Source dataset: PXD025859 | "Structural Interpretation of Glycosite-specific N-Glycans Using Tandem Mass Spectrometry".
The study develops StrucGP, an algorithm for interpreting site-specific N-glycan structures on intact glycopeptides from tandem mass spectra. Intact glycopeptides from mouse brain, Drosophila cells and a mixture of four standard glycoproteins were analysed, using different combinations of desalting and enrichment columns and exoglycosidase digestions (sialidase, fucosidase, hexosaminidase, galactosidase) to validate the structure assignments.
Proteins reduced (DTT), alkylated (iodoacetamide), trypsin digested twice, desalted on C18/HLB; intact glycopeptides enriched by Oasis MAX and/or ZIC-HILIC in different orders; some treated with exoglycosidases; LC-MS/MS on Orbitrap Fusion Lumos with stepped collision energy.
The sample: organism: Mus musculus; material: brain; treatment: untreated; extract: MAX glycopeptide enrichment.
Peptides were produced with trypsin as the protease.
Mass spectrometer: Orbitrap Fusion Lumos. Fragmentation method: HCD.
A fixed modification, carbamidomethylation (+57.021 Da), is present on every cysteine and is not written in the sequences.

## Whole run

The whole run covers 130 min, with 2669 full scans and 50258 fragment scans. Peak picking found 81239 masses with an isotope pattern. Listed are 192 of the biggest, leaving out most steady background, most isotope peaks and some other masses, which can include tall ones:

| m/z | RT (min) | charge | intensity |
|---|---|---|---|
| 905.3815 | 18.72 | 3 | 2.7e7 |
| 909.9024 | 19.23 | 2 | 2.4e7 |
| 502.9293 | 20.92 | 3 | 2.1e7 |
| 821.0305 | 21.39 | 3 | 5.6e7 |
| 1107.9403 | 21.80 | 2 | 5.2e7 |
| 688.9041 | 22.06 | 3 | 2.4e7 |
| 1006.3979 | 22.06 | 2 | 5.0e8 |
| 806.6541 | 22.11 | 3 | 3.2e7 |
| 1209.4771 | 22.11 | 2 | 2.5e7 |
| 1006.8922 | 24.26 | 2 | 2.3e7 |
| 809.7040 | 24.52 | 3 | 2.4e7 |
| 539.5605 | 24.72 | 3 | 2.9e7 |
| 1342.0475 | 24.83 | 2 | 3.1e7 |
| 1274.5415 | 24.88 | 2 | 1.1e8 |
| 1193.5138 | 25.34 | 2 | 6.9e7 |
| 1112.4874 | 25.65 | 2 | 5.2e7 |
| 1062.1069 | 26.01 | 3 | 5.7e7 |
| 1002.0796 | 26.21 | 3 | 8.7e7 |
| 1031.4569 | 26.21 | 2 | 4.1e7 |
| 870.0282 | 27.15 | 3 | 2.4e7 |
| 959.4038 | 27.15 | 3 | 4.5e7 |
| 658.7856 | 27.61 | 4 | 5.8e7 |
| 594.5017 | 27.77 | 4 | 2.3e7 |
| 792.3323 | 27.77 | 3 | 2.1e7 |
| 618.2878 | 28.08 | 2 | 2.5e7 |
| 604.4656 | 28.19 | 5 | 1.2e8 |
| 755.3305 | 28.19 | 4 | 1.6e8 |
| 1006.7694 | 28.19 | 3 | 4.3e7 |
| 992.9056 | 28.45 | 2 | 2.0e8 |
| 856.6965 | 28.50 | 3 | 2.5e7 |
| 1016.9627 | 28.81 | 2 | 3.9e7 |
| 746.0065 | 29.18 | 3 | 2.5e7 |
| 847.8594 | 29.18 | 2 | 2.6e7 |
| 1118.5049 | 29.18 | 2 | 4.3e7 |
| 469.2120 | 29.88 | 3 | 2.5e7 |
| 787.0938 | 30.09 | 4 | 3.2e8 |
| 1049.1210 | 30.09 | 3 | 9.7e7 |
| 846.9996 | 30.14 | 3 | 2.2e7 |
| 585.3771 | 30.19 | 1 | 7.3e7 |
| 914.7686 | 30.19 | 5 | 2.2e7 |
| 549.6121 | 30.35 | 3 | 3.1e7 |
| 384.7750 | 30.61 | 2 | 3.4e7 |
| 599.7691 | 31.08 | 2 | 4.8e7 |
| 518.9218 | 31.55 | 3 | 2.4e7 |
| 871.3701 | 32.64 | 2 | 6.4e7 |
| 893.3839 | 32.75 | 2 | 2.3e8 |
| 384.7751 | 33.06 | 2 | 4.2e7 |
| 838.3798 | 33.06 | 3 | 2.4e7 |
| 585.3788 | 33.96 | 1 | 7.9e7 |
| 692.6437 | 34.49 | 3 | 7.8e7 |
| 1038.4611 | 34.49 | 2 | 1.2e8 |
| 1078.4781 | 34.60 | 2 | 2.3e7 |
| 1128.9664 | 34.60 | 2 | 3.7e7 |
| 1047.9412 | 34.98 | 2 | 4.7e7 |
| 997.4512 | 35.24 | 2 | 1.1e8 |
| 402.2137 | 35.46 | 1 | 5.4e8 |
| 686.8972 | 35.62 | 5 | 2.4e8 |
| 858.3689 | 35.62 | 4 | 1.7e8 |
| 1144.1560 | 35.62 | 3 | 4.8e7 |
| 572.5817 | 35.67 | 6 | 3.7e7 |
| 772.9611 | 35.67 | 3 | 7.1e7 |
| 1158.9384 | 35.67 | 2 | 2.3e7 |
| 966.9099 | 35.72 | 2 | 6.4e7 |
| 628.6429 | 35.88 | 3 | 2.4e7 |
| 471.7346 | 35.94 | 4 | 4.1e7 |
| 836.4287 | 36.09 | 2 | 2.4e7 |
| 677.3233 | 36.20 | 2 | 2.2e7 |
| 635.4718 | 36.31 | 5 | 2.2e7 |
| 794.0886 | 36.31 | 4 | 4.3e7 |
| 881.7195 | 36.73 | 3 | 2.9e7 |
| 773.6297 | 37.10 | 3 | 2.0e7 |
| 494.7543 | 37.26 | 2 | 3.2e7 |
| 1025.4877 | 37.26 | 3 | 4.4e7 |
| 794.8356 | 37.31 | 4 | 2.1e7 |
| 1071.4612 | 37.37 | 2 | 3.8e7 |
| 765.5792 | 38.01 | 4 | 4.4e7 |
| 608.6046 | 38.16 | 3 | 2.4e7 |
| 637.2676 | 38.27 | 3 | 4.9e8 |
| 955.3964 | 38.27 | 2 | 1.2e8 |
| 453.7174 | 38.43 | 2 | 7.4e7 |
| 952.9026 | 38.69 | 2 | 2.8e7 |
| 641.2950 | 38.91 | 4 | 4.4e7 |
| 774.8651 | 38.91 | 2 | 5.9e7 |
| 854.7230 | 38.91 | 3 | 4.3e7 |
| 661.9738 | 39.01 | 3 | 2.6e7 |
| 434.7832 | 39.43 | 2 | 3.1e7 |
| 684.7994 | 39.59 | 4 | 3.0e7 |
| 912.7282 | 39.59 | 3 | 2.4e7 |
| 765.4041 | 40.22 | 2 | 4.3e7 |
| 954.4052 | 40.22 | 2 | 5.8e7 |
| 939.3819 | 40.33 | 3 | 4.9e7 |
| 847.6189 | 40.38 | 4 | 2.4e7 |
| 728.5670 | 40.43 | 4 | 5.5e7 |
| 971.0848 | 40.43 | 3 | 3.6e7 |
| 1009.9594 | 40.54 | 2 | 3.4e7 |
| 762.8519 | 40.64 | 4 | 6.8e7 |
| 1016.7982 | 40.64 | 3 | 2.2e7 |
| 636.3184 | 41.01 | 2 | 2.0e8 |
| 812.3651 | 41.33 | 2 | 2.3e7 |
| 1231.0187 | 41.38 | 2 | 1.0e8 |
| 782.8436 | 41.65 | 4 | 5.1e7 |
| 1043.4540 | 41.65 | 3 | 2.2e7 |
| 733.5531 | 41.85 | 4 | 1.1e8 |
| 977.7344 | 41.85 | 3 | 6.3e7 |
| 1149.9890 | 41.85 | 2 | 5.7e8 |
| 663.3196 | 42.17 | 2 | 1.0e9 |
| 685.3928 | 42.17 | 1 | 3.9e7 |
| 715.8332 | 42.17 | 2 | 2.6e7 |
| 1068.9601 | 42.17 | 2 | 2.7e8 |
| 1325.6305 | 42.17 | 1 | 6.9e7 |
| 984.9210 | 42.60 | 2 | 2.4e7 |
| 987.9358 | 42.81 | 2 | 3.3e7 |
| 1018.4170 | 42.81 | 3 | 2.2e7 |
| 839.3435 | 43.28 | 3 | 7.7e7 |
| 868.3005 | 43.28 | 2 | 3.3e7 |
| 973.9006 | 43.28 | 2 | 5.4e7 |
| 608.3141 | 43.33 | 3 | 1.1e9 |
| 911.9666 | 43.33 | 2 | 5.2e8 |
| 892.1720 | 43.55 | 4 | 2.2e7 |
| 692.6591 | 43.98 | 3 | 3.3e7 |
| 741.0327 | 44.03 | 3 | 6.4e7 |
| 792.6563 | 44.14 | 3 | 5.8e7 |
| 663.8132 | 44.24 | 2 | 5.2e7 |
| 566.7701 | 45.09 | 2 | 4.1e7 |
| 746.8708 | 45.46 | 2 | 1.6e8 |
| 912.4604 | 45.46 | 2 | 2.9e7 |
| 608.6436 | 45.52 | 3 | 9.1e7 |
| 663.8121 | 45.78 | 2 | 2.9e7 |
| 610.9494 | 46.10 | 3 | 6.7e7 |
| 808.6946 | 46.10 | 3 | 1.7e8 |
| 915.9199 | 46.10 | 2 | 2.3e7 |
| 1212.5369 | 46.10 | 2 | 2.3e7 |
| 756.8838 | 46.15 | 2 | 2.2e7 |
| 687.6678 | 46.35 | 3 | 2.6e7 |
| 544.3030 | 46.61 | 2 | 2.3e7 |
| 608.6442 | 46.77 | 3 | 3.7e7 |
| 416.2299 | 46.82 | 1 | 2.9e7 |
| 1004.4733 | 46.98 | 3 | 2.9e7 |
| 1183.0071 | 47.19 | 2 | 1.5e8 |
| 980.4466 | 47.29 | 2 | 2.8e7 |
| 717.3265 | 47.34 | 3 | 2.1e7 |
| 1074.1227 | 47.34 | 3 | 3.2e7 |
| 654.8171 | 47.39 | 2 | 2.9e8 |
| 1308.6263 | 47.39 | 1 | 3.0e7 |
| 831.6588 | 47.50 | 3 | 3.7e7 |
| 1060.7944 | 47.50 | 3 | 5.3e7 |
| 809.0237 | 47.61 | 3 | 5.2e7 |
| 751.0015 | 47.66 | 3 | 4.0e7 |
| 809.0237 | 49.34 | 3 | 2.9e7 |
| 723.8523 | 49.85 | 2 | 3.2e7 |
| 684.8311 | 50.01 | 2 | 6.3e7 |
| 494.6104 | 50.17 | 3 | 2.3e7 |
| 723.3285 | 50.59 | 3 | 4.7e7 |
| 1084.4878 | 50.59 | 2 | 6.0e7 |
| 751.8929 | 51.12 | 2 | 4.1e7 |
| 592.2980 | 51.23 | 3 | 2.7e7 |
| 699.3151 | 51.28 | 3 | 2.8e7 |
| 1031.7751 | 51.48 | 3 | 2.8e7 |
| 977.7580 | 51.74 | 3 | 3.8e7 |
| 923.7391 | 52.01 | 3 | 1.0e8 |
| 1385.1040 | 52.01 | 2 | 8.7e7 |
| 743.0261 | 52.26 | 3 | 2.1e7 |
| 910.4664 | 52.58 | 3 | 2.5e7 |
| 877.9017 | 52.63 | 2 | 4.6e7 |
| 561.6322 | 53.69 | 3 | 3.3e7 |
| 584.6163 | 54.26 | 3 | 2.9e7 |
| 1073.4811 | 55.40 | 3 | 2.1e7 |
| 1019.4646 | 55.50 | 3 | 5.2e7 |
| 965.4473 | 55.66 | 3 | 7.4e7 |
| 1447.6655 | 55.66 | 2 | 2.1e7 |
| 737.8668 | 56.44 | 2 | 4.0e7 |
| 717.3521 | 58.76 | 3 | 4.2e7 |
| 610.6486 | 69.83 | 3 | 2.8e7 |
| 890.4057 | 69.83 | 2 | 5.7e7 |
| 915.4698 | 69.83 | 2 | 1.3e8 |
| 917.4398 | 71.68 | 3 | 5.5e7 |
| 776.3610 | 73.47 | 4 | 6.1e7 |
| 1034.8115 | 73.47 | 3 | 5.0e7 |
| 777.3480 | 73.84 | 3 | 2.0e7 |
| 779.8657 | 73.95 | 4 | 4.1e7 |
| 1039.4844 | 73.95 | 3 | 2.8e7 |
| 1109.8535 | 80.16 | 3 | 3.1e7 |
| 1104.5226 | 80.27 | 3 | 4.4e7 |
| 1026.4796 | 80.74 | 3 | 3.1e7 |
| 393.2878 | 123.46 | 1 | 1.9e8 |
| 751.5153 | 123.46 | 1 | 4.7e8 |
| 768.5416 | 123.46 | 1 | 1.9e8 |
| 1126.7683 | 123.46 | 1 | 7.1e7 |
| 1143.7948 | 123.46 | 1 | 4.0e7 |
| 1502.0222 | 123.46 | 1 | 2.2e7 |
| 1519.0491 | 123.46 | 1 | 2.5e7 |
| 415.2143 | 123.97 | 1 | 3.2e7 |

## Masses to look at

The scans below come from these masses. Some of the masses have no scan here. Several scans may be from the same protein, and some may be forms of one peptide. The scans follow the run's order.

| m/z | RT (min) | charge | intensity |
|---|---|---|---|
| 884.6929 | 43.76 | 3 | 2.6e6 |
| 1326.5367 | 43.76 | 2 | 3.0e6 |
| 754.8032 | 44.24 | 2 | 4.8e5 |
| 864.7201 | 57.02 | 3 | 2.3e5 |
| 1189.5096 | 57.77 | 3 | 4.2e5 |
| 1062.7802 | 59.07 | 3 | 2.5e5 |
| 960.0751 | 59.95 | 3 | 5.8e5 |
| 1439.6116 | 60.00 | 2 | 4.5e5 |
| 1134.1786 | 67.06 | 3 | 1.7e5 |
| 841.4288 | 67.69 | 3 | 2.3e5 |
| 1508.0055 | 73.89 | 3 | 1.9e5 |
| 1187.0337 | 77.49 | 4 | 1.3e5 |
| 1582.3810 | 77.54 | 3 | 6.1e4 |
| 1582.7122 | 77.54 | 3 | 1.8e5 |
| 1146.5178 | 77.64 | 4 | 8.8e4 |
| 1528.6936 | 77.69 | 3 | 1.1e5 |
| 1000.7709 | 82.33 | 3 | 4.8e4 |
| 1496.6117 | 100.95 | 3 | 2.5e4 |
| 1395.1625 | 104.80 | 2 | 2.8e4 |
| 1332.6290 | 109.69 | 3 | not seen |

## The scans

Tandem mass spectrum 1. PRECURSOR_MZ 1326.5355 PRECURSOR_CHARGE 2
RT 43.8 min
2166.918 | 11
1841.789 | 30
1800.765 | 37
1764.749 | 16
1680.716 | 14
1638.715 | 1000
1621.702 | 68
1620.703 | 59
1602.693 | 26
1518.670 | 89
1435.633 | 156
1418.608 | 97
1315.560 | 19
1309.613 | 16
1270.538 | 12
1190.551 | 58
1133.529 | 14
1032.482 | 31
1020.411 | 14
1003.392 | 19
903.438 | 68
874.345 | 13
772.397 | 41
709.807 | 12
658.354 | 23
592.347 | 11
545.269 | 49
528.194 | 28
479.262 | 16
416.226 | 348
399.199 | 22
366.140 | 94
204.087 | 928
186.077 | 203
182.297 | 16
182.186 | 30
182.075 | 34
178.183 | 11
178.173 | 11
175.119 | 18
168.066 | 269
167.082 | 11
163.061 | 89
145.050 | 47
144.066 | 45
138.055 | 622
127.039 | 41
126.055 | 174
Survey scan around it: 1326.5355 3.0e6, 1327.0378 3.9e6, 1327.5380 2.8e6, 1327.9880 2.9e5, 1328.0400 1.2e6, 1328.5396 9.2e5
Ions assigned: 175.12 (y1+ +R), 416.23 (y4+ +PGS), 545.27 (y5+ +E), 658.35 (y6+ +L), 772.40 (y7+ +N), 903.44 (y8+ +M), 1032.48 (y9+ +E), 1133.53 (y10+ +T), 1190.55 (y11+ +G), 1020.41 (b9+), 399.20 (y4-NH3+), 874.35 (b8-NH3+), 1003.39 (b9-NH3+), 138.06 (ox HexNAc fragment), 144.07 (ox HexNAc fragment), 168.07 (ox HexNAc-2H2O), 186.08 (ox HexNAc-H2O), 204.09 (ox HexNAc), 366.14 (ox HexHexNAc), 528.19 (ox Hex2HexNAc), 1435.63 (Y0+), 1638.72 (Y1+), 1841.79 (Y2+)
Suggested sequence: MN[+1216.4229]GTEMNLEPGSR [high, 90%]
Source protein: Contactin-2 (Cntn2, Q61330)

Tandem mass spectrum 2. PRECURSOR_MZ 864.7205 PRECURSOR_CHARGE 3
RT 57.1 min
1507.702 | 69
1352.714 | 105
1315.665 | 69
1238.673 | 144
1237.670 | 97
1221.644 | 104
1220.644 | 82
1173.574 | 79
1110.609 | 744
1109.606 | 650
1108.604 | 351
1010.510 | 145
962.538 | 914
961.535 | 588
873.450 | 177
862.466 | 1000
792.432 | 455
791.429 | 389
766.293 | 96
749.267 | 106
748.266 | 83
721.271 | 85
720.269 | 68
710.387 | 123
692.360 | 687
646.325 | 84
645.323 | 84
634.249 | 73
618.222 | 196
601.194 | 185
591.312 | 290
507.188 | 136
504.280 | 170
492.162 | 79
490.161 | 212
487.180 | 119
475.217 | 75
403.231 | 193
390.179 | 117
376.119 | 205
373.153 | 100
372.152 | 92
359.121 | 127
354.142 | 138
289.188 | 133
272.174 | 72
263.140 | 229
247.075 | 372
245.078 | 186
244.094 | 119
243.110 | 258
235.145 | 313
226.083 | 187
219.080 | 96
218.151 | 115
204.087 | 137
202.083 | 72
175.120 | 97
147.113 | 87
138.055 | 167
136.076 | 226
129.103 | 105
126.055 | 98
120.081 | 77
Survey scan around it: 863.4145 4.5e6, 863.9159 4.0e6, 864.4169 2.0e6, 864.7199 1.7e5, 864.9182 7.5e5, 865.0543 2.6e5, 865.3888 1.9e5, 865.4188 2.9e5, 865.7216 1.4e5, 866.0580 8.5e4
Ions assigned: 175.12 (y1+ +R), 710.39 (y6+), 873.45 (y7+ +Y), 1010.51 (y8+ +H), 1173.57 (y9+ +Y), 1507.70 (y13+), 263.14 (b2+ +YV), 235.15 (a2+), 136.08 (imm Y)
Suggested sequence: YVVSM[+15.9949]GSCANGGGYYHYSYSVVR [high, 90%]
Source protein: NADH dehydrogenase [ubiquinone] iron-sulfur protein 7, mitochondrial (Ndufs7, Q9DC70)

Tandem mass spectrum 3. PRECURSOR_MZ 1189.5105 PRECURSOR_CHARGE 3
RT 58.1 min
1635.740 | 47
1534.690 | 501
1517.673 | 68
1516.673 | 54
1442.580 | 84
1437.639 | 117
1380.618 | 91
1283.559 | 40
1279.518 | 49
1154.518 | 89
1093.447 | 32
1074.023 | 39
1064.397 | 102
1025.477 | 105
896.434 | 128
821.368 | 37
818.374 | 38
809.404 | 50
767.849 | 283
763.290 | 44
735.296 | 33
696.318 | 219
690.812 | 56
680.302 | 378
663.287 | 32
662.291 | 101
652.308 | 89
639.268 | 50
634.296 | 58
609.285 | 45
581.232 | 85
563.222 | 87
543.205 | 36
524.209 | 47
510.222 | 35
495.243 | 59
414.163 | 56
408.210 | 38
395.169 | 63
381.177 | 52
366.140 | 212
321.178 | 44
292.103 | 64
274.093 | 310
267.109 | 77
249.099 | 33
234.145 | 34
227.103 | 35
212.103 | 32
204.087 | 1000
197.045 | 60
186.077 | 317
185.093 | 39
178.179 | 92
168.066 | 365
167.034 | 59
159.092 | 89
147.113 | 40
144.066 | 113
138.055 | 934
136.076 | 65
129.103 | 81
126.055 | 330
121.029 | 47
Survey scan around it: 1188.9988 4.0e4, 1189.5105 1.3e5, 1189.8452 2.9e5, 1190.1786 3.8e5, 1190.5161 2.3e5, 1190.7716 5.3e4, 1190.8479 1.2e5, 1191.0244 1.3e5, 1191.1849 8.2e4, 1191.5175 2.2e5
Ions assigned: 147.11 (y1+ +K), 234.15 (y2+ +S), 321.18 (y3+ +S), 408.21 (y4+ +S), 495.24 (y5+ +S), 609.29 (y6+ +N), 696.32 (y7+ +S), 809.40 (y8+ +I), 896.43 (y9+ +S), 1025.48 (y10+ +E), 1154.52 (y11+ +E), 1283.56 (y12+ +E), 1380.62 (y13+ +P), 690.81 (y13++), 1437.64 (y14+ +G), 1534.69 (y15+ +P), 767.85 (y15++), 1635.74 (y16+ +T), 818.37 (y16++), 267.11 (b2+ +EH), 395.17 (b3+ +Q), 524.21 (b4+ +E), 581.23 (b5+ +G), 680.30 (b6+ +V), 1279.52 (b12+), 1442.58 (b13+ +Y), 129.10 (y1-H2O+), 1516.67 (y15-H2O+), 1517.67 (y15-NH3+), 249.10 (b2-H2O+), 563.22 (b5-H2O+), 662.29 (b6-H2O+), 652.31 (a6+), 212.10 (PN internal), 227.10 (PE internal), 381.18 (PGPE internal), 414.16 (PNSD internal), 510.22 (PGPEE internal), 543.21 (PNSDE internal), 639.27 (PGPEEE internal), 136.08 (imm Y), 159.09 (imm W)
Suggested sequence: EHQEGVPNSDEGYWDSTTPGPEEESISNSSSSK [very high, 99%]
Source protein: APC membrane recruitment protein 2 (Amer2, Q8CCJ4)

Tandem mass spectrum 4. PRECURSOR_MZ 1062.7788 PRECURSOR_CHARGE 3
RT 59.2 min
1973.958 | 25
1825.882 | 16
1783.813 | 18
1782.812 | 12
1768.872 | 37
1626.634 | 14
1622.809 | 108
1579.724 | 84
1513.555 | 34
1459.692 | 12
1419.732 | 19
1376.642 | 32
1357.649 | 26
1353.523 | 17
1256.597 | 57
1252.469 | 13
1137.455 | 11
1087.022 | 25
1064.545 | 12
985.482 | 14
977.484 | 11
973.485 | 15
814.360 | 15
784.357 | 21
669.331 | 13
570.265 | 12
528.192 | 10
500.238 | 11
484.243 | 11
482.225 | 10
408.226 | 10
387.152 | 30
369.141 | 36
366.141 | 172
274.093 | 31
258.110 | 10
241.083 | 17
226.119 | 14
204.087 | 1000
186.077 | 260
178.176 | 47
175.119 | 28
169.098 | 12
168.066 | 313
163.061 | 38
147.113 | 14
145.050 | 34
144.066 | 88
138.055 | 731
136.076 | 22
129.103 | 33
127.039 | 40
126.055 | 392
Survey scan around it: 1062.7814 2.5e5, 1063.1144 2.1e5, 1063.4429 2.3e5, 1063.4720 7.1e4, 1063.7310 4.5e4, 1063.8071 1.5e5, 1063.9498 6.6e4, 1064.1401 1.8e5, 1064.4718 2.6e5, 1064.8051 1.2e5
Ions assigned: 147.11 (y1+ +K), 570.27 (y4+ +YEM), 669.33 (y5+ +V), 784.36 (y6+ +D), 129.10 (y1-H2O+), 138.06 (ox HexNAc fragment), 144.07 (ox HexNAc fragment), 168.07 (ox HexNAc-2H2O), 186.08 (ox HexNAc-H2O), 204.09 (ox HexNAc), 366.14 (ox HexHexNAc), 528.19 (ox Hex2HexNAc), 1376.64 (Y0+), 1579.72 (Y1+), 1782.81 (Y2+), 136.08 (imm Y), 1783.81 (Y2+ isotope)
Suggested sequence: TNYTIDVYEMK with an N-glycan of about 1810 Da, composition not settled [high, 90%]
Source protein: Glutamate receptor 3 (Gria3, Q9Z2W9)

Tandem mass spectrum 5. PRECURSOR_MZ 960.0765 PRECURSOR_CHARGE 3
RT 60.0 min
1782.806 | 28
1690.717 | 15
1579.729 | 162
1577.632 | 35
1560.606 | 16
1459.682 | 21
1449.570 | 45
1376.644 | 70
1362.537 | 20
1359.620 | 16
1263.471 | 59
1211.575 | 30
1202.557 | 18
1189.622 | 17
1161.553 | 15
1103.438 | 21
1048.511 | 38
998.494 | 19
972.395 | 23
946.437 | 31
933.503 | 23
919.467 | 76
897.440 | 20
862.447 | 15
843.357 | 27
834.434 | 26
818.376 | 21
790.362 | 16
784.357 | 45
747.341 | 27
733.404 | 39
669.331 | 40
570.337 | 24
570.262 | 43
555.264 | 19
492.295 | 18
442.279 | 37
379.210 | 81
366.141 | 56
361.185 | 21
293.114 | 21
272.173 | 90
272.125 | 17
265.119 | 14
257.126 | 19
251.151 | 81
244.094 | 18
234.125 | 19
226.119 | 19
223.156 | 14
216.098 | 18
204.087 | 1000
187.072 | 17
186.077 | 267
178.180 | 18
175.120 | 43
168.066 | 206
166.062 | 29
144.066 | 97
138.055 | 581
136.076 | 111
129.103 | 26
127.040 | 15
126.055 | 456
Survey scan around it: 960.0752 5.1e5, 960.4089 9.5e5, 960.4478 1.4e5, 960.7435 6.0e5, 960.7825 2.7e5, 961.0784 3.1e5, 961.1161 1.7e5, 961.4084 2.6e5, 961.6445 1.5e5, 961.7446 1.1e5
Ions assigned: 570.26 (y4+), 669.33 (y5+ +V), 784.36 (y6+ +D), 897.44 (y7+ +I), 998.49 (y8+ +T), 1161.55 (y9+ +Y), 216.10 (b2+ +TN), 129.10 (y1-H2O+), 790.36 (b7-NH3+), 138.06 (ox HexNAc fragment), 144.07 (ox HexNAc fragment), 168.07 (ox HexNAc-2H2O), 186.08 (ox HexNAc-H2O), 204.09 (ox HexNAc), 366.14 (ox HexHexNAc), 1376.64 (Y0+), 1579.73 (Y1+), 1782.81 (Y2+), 265.12 (YT internal), 293.11 (YE internal), 136.08 (imm Y)
Suggested sequence: TN[+1501.5553]YTIDVYEMK [high, 90%]
Source protein: Glutamate receptor 3 (Gria3, Q9Z2W9)

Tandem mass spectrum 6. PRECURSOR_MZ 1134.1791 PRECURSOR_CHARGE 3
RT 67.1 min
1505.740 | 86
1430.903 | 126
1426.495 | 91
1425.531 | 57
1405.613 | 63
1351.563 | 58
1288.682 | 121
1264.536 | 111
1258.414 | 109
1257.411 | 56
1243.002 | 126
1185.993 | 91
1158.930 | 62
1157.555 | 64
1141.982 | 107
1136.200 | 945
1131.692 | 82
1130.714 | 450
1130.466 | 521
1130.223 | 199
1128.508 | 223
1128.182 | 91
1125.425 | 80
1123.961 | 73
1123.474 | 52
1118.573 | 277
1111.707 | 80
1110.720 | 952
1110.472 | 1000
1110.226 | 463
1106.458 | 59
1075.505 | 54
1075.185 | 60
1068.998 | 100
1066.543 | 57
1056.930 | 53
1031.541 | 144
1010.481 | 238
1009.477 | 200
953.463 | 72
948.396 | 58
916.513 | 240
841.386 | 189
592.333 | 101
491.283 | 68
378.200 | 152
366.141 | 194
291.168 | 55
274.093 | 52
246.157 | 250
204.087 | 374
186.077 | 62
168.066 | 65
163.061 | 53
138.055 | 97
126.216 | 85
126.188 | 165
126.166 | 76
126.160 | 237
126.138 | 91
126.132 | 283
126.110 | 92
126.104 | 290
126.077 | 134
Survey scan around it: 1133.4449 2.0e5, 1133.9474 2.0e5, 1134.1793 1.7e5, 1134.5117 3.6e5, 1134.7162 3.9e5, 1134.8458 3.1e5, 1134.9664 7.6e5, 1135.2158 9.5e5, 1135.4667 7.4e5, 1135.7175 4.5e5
Ions assigned: 291.17 (y3+ +SGK), 378.20 (y4+ +S), 491.28 (y5+ +L), 592.33 (y6+ +T), 916.51 (y9+ +PNL), 1031.54 (y10+ +D), 1118.57 (y11+ +S), 1288.68 (y13+ +GL), 1505.74 (y15+ +GC), 1069.00 (y22++), 1264.54 (b11+), 1351.56 (b12+ +S), 948.40 (b18++), 1056.93 (b20++ +GC), 1141.98 (b22++ +GL), 1243.00 (b24++ +SD), 1128.18 (precursor-H2O+++), 1128.51 (precursor-NH3+++)
Suggested sequence: STSENKEEDMLSGTEADAGCGLSDPNLTLSSGK [high, 90%]
Source protein: Leucine-rich repeat-containing protein 47 (Lrrc47, Q505F5)

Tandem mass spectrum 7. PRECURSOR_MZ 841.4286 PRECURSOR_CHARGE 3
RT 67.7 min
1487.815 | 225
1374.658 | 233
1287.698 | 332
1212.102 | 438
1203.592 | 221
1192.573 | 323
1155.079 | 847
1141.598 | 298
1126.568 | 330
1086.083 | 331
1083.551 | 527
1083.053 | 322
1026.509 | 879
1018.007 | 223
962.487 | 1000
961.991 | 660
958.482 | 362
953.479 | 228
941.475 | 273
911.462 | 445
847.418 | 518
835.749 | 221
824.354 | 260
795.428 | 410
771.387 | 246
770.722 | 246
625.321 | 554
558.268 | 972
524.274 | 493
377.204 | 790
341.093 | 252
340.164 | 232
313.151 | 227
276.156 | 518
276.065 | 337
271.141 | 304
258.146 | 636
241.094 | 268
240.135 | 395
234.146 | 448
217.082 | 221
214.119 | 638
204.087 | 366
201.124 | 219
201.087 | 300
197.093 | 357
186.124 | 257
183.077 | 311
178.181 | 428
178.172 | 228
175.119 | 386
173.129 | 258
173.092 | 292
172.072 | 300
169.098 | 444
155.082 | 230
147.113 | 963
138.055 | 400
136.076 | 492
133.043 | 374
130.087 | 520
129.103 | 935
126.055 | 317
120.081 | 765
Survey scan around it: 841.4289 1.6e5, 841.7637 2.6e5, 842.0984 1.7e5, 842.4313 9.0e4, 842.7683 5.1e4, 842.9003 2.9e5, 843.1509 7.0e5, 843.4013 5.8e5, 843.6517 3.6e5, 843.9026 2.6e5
Ions assigned: 147.11 (y1+ +K), 276.16 (y2+ +E), 377.20 (y3+ +T), 524.27 (y4+ +F), 625.32 (y5+ +T), 795.43 (y7+ +GL), 1374.66 (y11+), 847.42 (y13++ +YR), 911.46 (y14++ +K), 961.99 (y15++ +T), 1026.51 (y16++ +E), 1083.05 (y17++ +L), 1126.57 (y18++ +S), 1155.08 (y19++ +G), 1212.10 (y20++ +N), 214.12 (b2+ +VN), 271.14 (b3+ +G), 129.10 (y1-H2O+), 130.09 (y1-NH3+), 258.15 (y2-H2O+), 953.48 (y15-NH3++), 1018.01 (y16-NH3++), 1203.59 (y20-NH3++), 197.09 (b2-NH3+), 340.16 (b4-H2O+), 186.12 (a2+), 835.75 (precursor-NH3+++), 172.07 (NG internal), 173.13 (SL-CO internal), 201.12 (SL internal), 120.08 (imm F), 136.08 (imm Y), 962.49 (y15++ isotope), 1083.55 (y17++ isotope)
Suggested sequence: VNGSLETKYRWTEYGLTFTEK [very high, 99%]
Source protein: Non-selective voltage-gated ion channel VDAC1 (Vdac1, Q60932)

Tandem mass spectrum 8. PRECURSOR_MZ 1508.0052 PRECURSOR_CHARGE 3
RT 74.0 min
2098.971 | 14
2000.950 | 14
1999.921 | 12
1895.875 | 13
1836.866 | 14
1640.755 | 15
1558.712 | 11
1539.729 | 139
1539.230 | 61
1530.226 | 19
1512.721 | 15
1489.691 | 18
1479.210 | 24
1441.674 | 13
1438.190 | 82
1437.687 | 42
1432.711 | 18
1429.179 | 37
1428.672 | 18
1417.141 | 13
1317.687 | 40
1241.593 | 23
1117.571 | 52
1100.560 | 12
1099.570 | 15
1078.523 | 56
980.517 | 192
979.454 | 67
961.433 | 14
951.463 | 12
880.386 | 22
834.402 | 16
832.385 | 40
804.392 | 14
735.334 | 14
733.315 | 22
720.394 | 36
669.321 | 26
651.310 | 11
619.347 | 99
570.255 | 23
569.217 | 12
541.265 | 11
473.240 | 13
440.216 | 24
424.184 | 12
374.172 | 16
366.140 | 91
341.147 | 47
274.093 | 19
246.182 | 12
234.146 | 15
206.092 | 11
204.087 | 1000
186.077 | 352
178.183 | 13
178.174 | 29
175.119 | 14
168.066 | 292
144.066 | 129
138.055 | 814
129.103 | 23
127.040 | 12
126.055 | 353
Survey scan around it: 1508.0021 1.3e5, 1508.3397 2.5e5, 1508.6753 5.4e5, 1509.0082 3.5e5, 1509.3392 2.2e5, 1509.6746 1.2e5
Ions assigned: 246.18 (y2+ +VK), 619.35 (y5+ +PFE), 720.39 (y6+ +T), 980.52 (y8+ +PY), 1117.57 (y9+ +H), 1317.69 (y11+ +SI), 1432.71 (y12+ +D), 440.22 (b5+), 541.27 (b6+ +T), 669.32 (b7+ +Q), 832.39 (b8+ +Y), 979.45 (b9+ +F), 1078.52 (b10+ +V), 1241.59 (b11+ +Y), 129.10 (y1-H2O+), 651.31 (b7-H2O+), 804.39 (a8+), 951.46 (a9+), 138.06 (ox HexNAc fragment), 144.07 (ox HexNAc fragment), 168.07 (ox HexNAc-2H2O), 186.08 (ox HexNAc-H2O), 204.09 (ox HexNAc), 366.14 (ox HexHexNAc), 1437.69 (Y0++), 1539.23 (Y1++), 1640.76 (Y2++), 341.15 (PGAD internal), 374.17 (PFE internal), 473.24 (PFEV internal), 570.26 (PGADTQ internal), 735.33 (PYTPFE internal), 1438.19 (Y0++ isotope), 1539.73 (Y1++ isotope)
Suggested sequence: VPGADTQYFVYSNDSIHPYTPFEVK carrying about 1648 Da of N-glycan of unsettled composition [high, 90%]
Source protein: Contactin-2 (Cntn2, Q61330)

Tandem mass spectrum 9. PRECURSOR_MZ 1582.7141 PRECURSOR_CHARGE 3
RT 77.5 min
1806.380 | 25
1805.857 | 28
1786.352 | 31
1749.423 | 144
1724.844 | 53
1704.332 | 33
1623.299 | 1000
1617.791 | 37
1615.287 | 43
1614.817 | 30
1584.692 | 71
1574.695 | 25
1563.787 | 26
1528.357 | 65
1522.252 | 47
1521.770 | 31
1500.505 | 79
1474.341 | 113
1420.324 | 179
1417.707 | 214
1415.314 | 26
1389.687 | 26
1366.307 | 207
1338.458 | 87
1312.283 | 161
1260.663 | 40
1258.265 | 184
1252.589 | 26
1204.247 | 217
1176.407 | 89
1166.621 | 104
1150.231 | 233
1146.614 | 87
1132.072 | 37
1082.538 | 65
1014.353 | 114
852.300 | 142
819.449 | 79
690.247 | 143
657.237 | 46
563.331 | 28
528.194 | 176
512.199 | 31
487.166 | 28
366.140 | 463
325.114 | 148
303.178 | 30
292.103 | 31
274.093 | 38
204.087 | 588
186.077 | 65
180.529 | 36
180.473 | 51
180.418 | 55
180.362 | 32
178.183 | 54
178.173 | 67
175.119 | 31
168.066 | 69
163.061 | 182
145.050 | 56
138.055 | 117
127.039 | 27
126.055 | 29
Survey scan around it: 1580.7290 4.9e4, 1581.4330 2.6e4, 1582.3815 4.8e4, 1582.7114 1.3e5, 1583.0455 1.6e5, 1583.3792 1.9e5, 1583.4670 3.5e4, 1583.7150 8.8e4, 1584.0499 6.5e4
Ions assigned: 175.12 (y1+ +R), 303.18 (y2+ +Q), 563.33 (y4+ +FI), 819.45 (y6+ +QQ), 1146.61 (y9+ +PMV), 1260.66 (y10+ +N), 1389.69 (y11+ +E), 1617.79 (y13+ +NN), 1132.07 (y19++), 138.06 (ox HexNAc fragment), 168.07 (ox HexNAc-2H2O), 186.08 (ox HexNAc-H2O), 204.09 (ox HexNAc), 366.14 (ox HexHexNAc), 512.20 (ox HexHexNAcFuc), 528.19 (ox Hex2HexNAc), 1204.25 (Y2+Fuc+++), 1704.33 (Y1+Fuc++), 1805.86 (Y2+Fuc++)
Suggested sequence: VM[+15.9949]HGGANITGFQIVNNENPMVQQFIQR, glycosylated (about 1687 Da of glycan, composition uncertain), taking the precursor as the M+1 isotope peak [high, 90%]
Source protein: Glutamate receptor 3 (Gria3, Q9Z2W9)

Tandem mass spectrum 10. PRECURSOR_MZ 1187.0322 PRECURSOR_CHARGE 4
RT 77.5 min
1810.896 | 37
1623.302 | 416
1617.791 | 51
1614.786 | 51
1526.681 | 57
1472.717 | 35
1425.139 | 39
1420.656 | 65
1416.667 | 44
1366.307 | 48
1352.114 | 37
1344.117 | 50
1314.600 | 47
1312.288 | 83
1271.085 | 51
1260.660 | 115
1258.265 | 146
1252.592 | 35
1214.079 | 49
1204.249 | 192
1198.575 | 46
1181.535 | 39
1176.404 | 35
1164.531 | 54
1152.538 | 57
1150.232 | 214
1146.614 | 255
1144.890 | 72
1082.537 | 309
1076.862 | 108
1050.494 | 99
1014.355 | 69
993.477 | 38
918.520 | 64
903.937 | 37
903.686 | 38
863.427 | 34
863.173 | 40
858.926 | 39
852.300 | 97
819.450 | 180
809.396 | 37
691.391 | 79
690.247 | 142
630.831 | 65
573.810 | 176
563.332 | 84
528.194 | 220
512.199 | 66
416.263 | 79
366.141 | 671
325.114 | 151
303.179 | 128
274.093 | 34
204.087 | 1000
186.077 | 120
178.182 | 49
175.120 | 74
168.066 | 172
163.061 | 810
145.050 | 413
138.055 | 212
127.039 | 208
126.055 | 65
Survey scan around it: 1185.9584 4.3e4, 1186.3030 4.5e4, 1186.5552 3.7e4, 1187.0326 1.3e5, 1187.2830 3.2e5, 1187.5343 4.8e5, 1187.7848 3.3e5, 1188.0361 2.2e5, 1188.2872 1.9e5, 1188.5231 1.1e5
Ions assigned: 175.12 (y1+ +R), 303.18 (y2+ +Q), 416.26 (y3+ +I), 563.33 (y4+ +F), 691.39 (y5+ +Q), 819.45 (y6+ +Q), 918.52 (y7+ +V), 1146.61 (y9+ +PM), 573.81 (y9++), 1260.66 (y10+ +N), 630.83 (y10++), 1617.79 (y13+ +NNE), 809.40 (y13++), 858.93 (y14++ +V), 863.43 (b9-H2O+), 138.06 (ox HexNAc fragment), 168.07 (ox HexNAc-2H2O), 186.08 (ox HexNAc-H2O), 204.09 (ox HexNAc), 366.14 (ox HexHexNAc), 528.19 (ox Hex2HexNAc), 1082.54 (Y1+++), 1150.23 (Y2+++), 1204.25 (Y3+++), 1258.27 (Y4+++), 1312.29 (Y5+++), 1623.30 (Y1++)
Suggested sequence: VMHGGANITGFQIVNNENPMVQQFIQR with an N-glycan of about 1703 Da, composition not settled [high, 90%]
Source protein: Glutamate receptor 3 (Gria3, Q9Z2W9)

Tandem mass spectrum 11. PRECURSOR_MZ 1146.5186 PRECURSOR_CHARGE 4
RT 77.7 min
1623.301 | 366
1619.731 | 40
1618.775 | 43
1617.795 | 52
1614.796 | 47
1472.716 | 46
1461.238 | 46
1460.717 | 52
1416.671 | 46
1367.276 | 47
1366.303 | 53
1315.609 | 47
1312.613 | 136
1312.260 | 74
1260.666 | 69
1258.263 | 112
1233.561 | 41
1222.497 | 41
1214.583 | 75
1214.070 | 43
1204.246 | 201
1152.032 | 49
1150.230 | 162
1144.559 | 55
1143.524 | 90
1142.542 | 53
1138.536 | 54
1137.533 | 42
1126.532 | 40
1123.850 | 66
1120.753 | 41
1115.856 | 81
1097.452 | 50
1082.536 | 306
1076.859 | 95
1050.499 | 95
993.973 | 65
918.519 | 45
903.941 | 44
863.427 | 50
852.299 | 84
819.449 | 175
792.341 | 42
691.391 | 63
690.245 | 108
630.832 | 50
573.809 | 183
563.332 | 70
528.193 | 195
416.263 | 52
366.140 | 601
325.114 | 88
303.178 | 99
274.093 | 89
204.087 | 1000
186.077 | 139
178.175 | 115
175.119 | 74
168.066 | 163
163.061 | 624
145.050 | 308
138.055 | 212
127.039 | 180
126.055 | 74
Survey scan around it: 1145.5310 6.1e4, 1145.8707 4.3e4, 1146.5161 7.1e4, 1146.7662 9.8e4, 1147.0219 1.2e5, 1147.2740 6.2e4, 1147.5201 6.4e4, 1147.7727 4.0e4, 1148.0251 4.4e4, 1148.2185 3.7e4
Ions assigned: no ion series assigned
Suggested sequence: no confident match

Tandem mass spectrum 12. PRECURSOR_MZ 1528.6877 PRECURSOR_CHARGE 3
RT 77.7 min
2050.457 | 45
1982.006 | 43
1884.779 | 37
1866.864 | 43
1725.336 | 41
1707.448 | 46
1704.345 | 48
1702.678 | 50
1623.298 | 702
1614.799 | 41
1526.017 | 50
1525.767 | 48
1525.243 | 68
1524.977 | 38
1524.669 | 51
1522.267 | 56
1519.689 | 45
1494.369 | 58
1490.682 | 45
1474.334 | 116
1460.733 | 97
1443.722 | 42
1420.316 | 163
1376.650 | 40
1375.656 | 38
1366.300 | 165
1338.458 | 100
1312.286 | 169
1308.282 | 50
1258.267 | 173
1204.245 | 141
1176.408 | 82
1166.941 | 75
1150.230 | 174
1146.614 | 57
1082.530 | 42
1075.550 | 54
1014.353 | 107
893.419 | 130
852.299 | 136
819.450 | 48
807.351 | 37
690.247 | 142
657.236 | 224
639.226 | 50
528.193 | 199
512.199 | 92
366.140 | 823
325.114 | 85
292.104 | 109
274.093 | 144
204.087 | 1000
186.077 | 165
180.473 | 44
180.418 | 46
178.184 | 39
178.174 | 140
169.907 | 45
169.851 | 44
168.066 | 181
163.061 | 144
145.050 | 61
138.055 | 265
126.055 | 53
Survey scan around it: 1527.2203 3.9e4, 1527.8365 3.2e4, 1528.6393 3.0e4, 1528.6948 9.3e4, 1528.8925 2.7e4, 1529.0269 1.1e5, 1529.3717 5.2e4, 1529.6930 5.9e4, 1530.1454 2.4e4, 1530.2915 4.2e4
Ions assigned: no ion series assigned
Suggested sequence: no confident match

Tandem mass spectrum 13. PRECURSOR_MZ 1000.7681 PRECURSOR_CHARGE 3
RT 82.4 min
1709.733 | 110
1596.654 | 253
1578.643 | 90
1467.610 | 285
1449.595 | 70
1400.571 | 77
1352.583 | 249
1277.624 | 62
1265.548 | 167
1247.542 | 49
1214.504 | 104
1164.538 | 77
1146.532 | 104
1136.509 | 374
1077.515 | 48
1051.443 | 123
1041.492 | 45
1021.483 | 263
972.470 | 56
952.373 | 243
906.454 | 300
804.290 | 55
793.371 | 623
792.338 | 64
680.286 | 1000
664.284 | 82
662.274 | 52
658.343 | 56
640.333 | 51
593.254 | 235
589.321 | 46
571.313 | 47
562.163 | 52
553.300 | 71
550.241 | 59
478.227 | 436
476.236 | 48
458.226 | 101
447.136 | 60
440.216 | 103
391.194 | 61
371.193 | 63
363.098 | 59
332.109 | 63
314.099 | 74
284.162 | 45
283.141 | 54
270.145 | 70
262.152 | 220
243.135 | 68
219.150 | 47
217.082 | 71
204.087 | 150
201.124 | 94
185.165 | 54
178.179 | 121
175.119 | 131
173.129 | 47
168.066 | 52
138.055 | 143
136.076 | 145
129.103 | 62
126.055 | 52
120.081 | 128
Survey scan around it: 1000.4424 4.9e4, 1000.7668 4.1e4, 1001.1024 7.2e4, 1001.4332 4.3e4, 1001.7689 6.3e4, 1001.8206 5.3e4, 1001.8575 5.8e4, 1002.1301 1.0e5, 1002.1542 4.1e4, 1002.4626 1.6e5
Ions assigned: 175.12 (y1+ +R), 550.24 (y4+ +SQC), 664.28 (y5+ +N), 792.34 (y6+ +Q), 952.37 (y7+ +C), 1051.44 (y8+ +V), 1214.50 (y9+ +Y), 1400.57 (y11+ +GE), 219.15 (a2+), 120.08 (imm F), 136.08 (imm Y)
Suggested sequence: FVQSALSYIMCNGEGEYVCQNSQCR [high, 90%]
Source protein: BMP/retinoic acid-inducible neural-specific protein 1 (Brinp1, Q920P3)

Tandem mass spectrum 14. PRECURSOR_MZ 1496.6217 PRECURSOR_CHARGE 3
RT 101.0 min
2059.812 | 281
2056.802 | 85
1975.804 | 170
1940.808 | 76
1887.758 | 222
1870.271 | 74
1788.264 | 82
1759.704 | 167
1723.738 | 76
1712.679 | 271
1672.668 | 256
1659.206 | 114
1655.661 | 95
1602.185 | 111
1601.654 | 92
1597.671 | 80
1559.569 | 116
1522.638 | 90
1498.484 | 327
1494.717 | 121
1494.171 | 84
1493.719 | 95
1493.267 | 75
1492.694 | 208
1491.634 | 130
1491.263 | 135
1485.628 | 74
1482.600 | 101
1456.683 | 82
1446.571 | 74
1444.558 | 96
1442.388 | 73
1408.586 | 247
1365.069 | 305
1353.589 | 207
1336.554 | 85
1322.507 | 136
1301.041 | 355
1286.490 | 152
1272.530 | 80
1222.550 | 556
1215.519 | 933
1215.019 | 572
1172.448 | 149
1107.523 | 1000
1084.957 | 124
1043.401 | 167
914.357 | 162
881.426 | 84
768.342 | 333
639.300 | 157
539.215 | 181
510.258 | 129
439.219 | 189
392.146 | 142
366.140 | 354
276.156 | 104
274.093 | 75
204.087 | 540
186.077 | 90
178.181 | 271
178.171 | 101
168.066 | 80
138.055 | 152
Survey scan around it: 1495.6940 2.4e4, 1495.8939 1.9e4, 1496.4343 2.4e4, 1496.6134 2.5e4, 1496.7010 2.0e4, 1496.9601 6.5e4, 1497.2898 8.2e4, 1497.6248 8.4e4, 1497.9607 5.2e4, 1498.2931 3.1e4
Ions assigned: 276.16 (y2+ +EK), 439.22 (y3+ +Y), 510.26 (y4+ +A), 639.30 (y5+ +E), 768.34 (y6+ +E), 881.43 (y7+ +I), 1107.52 (y9+ +PE), 1222.55 (y10+ +D), 1353.59 (y11+ +M), 1597.67 (y13+ +DE), 1712.68 (y14+ +D), 1940.81 (y16+ +DI), 1084.96 (y18++ +LD), 1215.02 (y20++ +PY), 1272.53 (y21++ +D), 1301.04 (y22++ +G), 1336.55 (y23++ +A), 1365.07 (y24++ +G), 1408.59 (y25++ +S), 1522.64 (y27++ +DL), 392.15 (b3+ +EDF), 539.22 (b4+ +F), 914.36 (b7+ +PDY), 1043.40 (b8+ +E), 1172.45 (b9+ +E), 1286.49 (b10+ +N), 1444.56 (b12+ +GT), 1559.57 (b13+ +D), 1672.67 (b14+ +L), 1759.70 (b15+ +S), 1887.76 (b17+ +GA), 2059.81 (b19+ +GD), 1215.52 (y20++ isotope)
Suggested sequence: EDFFPDYEENGTDLSGAGDPYLDDIDDEMDPEIEEAYEK [very high, 98%]
Source protein: Polyadenylate-binding protein-interacting protein 1 (Paip1, Q8VE62)

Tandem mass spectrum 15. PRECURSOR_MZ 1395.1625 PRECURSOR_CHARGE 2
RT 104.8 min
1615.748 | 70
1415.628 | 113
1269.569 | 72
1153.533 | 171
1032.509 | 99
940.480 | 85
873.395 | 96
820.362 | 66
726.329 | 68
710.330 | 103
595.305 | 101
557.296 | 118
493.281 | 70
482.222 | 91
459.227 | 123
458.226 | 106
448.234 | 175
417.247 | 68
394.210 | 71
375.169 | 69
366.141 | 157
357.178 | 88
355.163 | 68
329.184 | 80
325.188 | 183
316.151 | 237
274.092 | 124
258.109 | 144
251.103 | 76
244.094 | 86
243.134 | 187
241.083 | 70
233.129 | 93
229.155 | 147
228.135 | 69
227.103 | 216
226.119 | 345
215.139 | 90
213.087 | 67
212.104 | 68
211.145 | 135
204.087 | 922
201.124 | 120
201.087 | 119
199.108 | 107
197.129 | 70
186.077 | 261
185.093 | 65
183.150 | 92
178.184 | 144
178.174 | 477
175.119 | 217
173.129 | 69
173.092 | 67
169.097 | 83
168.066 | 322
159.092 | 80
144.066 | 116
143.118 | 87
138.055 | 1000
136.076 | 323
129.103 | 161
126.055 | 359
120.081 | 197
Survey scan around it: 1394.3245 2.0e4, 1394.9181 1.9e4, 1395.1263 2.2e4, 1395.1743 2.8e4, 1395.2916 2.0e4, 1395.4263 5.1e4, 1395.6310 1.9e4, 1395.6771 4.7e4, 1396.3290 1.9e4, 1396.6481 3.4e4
Ions assigned: 417.25 (y4+), 201.12 (b2+ +SI), 329.18 (b3+ +Q), 458.23 (b4+ +E), 557.30 (b5+ +V), 129.10 (y1-H2O+), 229.16 (y2-NH3+), 173.13 (a2+), 120.08 (imm F), 136.08 (imm Y)
Suggested sequence: SIQEVLVEMTDGGVDYSFECIGNVK [low, 60%]
Source protein: Alcohol dehydrogenase class-3 (Adh5, P28474), if the peptide is right

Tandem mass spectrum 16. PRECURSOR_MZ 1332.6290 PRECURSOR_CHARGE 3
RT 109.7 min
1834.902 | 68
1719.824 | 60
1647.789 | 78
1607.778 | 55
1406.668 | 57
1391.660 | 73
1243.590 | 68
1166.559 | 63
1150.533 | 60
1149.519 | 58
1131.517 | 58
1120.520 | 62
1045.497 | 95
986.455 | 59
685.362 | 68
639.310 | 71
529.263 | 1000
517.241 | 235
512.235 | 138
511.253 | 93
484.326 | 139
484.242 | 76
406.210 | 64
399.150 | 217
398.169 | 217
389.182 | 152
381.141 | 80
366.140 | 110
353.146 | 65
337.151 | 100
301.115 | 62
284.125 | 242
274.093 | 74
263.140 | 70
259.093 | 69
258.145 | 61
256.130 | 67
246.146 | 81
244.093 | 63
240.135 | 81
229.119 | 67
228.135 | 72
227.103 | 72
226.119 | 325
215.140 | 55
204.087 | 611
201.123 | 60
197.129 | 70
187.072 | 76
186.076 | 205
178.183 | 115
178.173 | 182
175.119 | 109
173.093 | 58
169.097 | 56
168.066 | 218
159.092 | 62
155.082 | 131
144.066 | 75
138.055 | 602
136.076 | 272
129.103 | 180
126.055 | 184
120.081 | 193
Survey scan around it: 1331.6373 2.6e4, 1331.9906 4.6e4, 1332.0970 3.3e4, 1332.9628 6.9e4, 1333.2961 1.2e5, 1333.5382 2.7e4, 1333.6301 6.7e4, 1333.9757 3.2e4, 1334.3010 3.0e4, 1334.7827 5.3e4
Ions assigned: 246.15 (y2+ +NL), 529.26 (y5+ +PGE), 1045.50 (y9+), 258.15 (b2+ +KE), 484.24 (b4+ +PE), 1243.59 (b10+), 1406.67 (b11+ +Y), 228.14 (y2-H2O+), 229.12 (y2-NH3+), 511.25 (y5-H2O+), 512.24 (y5-NH3+), 639.31 (y6-H2O+), 240.14 (b2-H2O+), 169.10 (b3-H2O++), 284.13 (PGE internal), 301.12 (GEN internal), 389.18 (PQY internal), 398.17 (PGEN internal), 517.24 (PQYQ internal), 120.08 (imm F), 136.08 (imm Y)
Suggested sequence: KEPEERPTFEYLQAFLEDYFTSTEPQYQPGENL [high, 90%]
Source protein: Proto-oncogene tyrosine-protein kinase Src (Src, P05480)

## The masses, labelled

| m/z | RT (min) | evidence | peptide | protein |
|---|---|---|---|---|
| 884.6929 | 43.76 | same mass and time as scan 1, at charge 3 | MN[+1216.4229]GTEMNLEPGSR | Cntn2 |
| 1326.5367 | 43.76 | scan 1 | MN[+1216.4229]GTEMNLEPGSR | Cntn2 |
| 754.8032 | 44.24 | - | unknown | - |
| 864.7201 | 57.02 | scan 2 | YVVSM[+15.9949]GSCANGGGYYHYSYSVVR | Ndufs7 |
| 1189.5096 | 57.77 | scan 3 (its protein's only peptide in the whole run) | EHQEGVPNSDEGYWDSTTPGPEEESISNSSSSK | Amer2 (rests on one peptide) |
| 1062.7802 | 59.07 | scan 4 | TNYTIDVYEMK carrying about 1810 Da of N-glycan of unsettled composition | Gria3 |
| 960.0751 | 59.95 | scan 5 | TN[+1501.5553]YTIDVYEMK | Gria3 |
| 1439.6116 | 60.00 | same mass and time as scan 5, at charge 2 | TN[+1501.5553]YTIDVYEMK | Gria3 |
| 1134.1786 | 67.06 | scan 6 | STSENKEEDMLSGTEADAGCGLSDPNLTLSSGK | Lrrc47 |
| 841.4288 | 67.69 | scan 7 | VNGSLETKYRWTEYGLTFTEK | Vdac1 |
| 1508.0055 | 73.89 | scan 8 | VPGADTQYFVYSNDSIHPYTPFEVK plus an N-glycan near 1648 Da; its composition is open | Cntn2 |
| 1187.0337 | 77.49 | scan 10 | VMHGGANITGFQIVNNENPMVQQFIQR with an N-glycan of about 1703 Da, composition not settled | Gria3 |
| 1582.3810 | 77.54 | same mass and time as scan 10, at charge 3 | VMHGGANITGFQIVNNENPMVQQFIQR with an N-glycan of about 1703 Da, composition not settled | Gria3 |
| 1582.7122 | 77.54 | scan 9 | VM[+15.9949]HGGANITGFQIVNNENPMVQQFIQR carrying about 1687 Da of N-glycan of unsettled composition, taking the precursor as the M+1 isotope peak | Gria3 |
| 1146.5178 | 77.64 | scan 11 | unknown | - |
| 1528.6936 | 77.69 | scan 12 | unknown | - |
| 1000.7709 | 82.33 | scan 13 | FVQSALSYIMCNGEGEYVCQNSQCR | Brinp1 |
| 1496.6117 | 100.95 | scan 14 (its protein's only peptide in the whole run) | EDFFPDYEENGTDLSGAGDPYLDDIDDEMDPEIEEAYEK | Paip1 (rests on one peptide) |
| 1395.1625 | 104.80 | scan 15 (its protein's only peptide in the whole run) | SIQEVLVEMTDGGVDYSFECIGNVK (uncertain) | Adh5, if the peptide is right (rests on one peptide) |
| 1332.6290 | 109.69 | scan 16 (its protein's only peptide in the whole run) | KEPEERPTFEYLQAFLEDYFTSTEPQYQPGENL | Src (rests on one peptide) |

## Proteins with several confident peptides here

- Scans 1 and 8: 2 peptides of Contactin-2 (Cntn2, Q61330). These scans cover residues 77-89 and 765-789 of its 1040 residues.
- Scans 4, 5, 9 and 10: 2 peptides of Glutamate receptor 3 (Gria3, Q9Z2W9). These scans cover residues 254-280 and 373-383 of its 888 residues.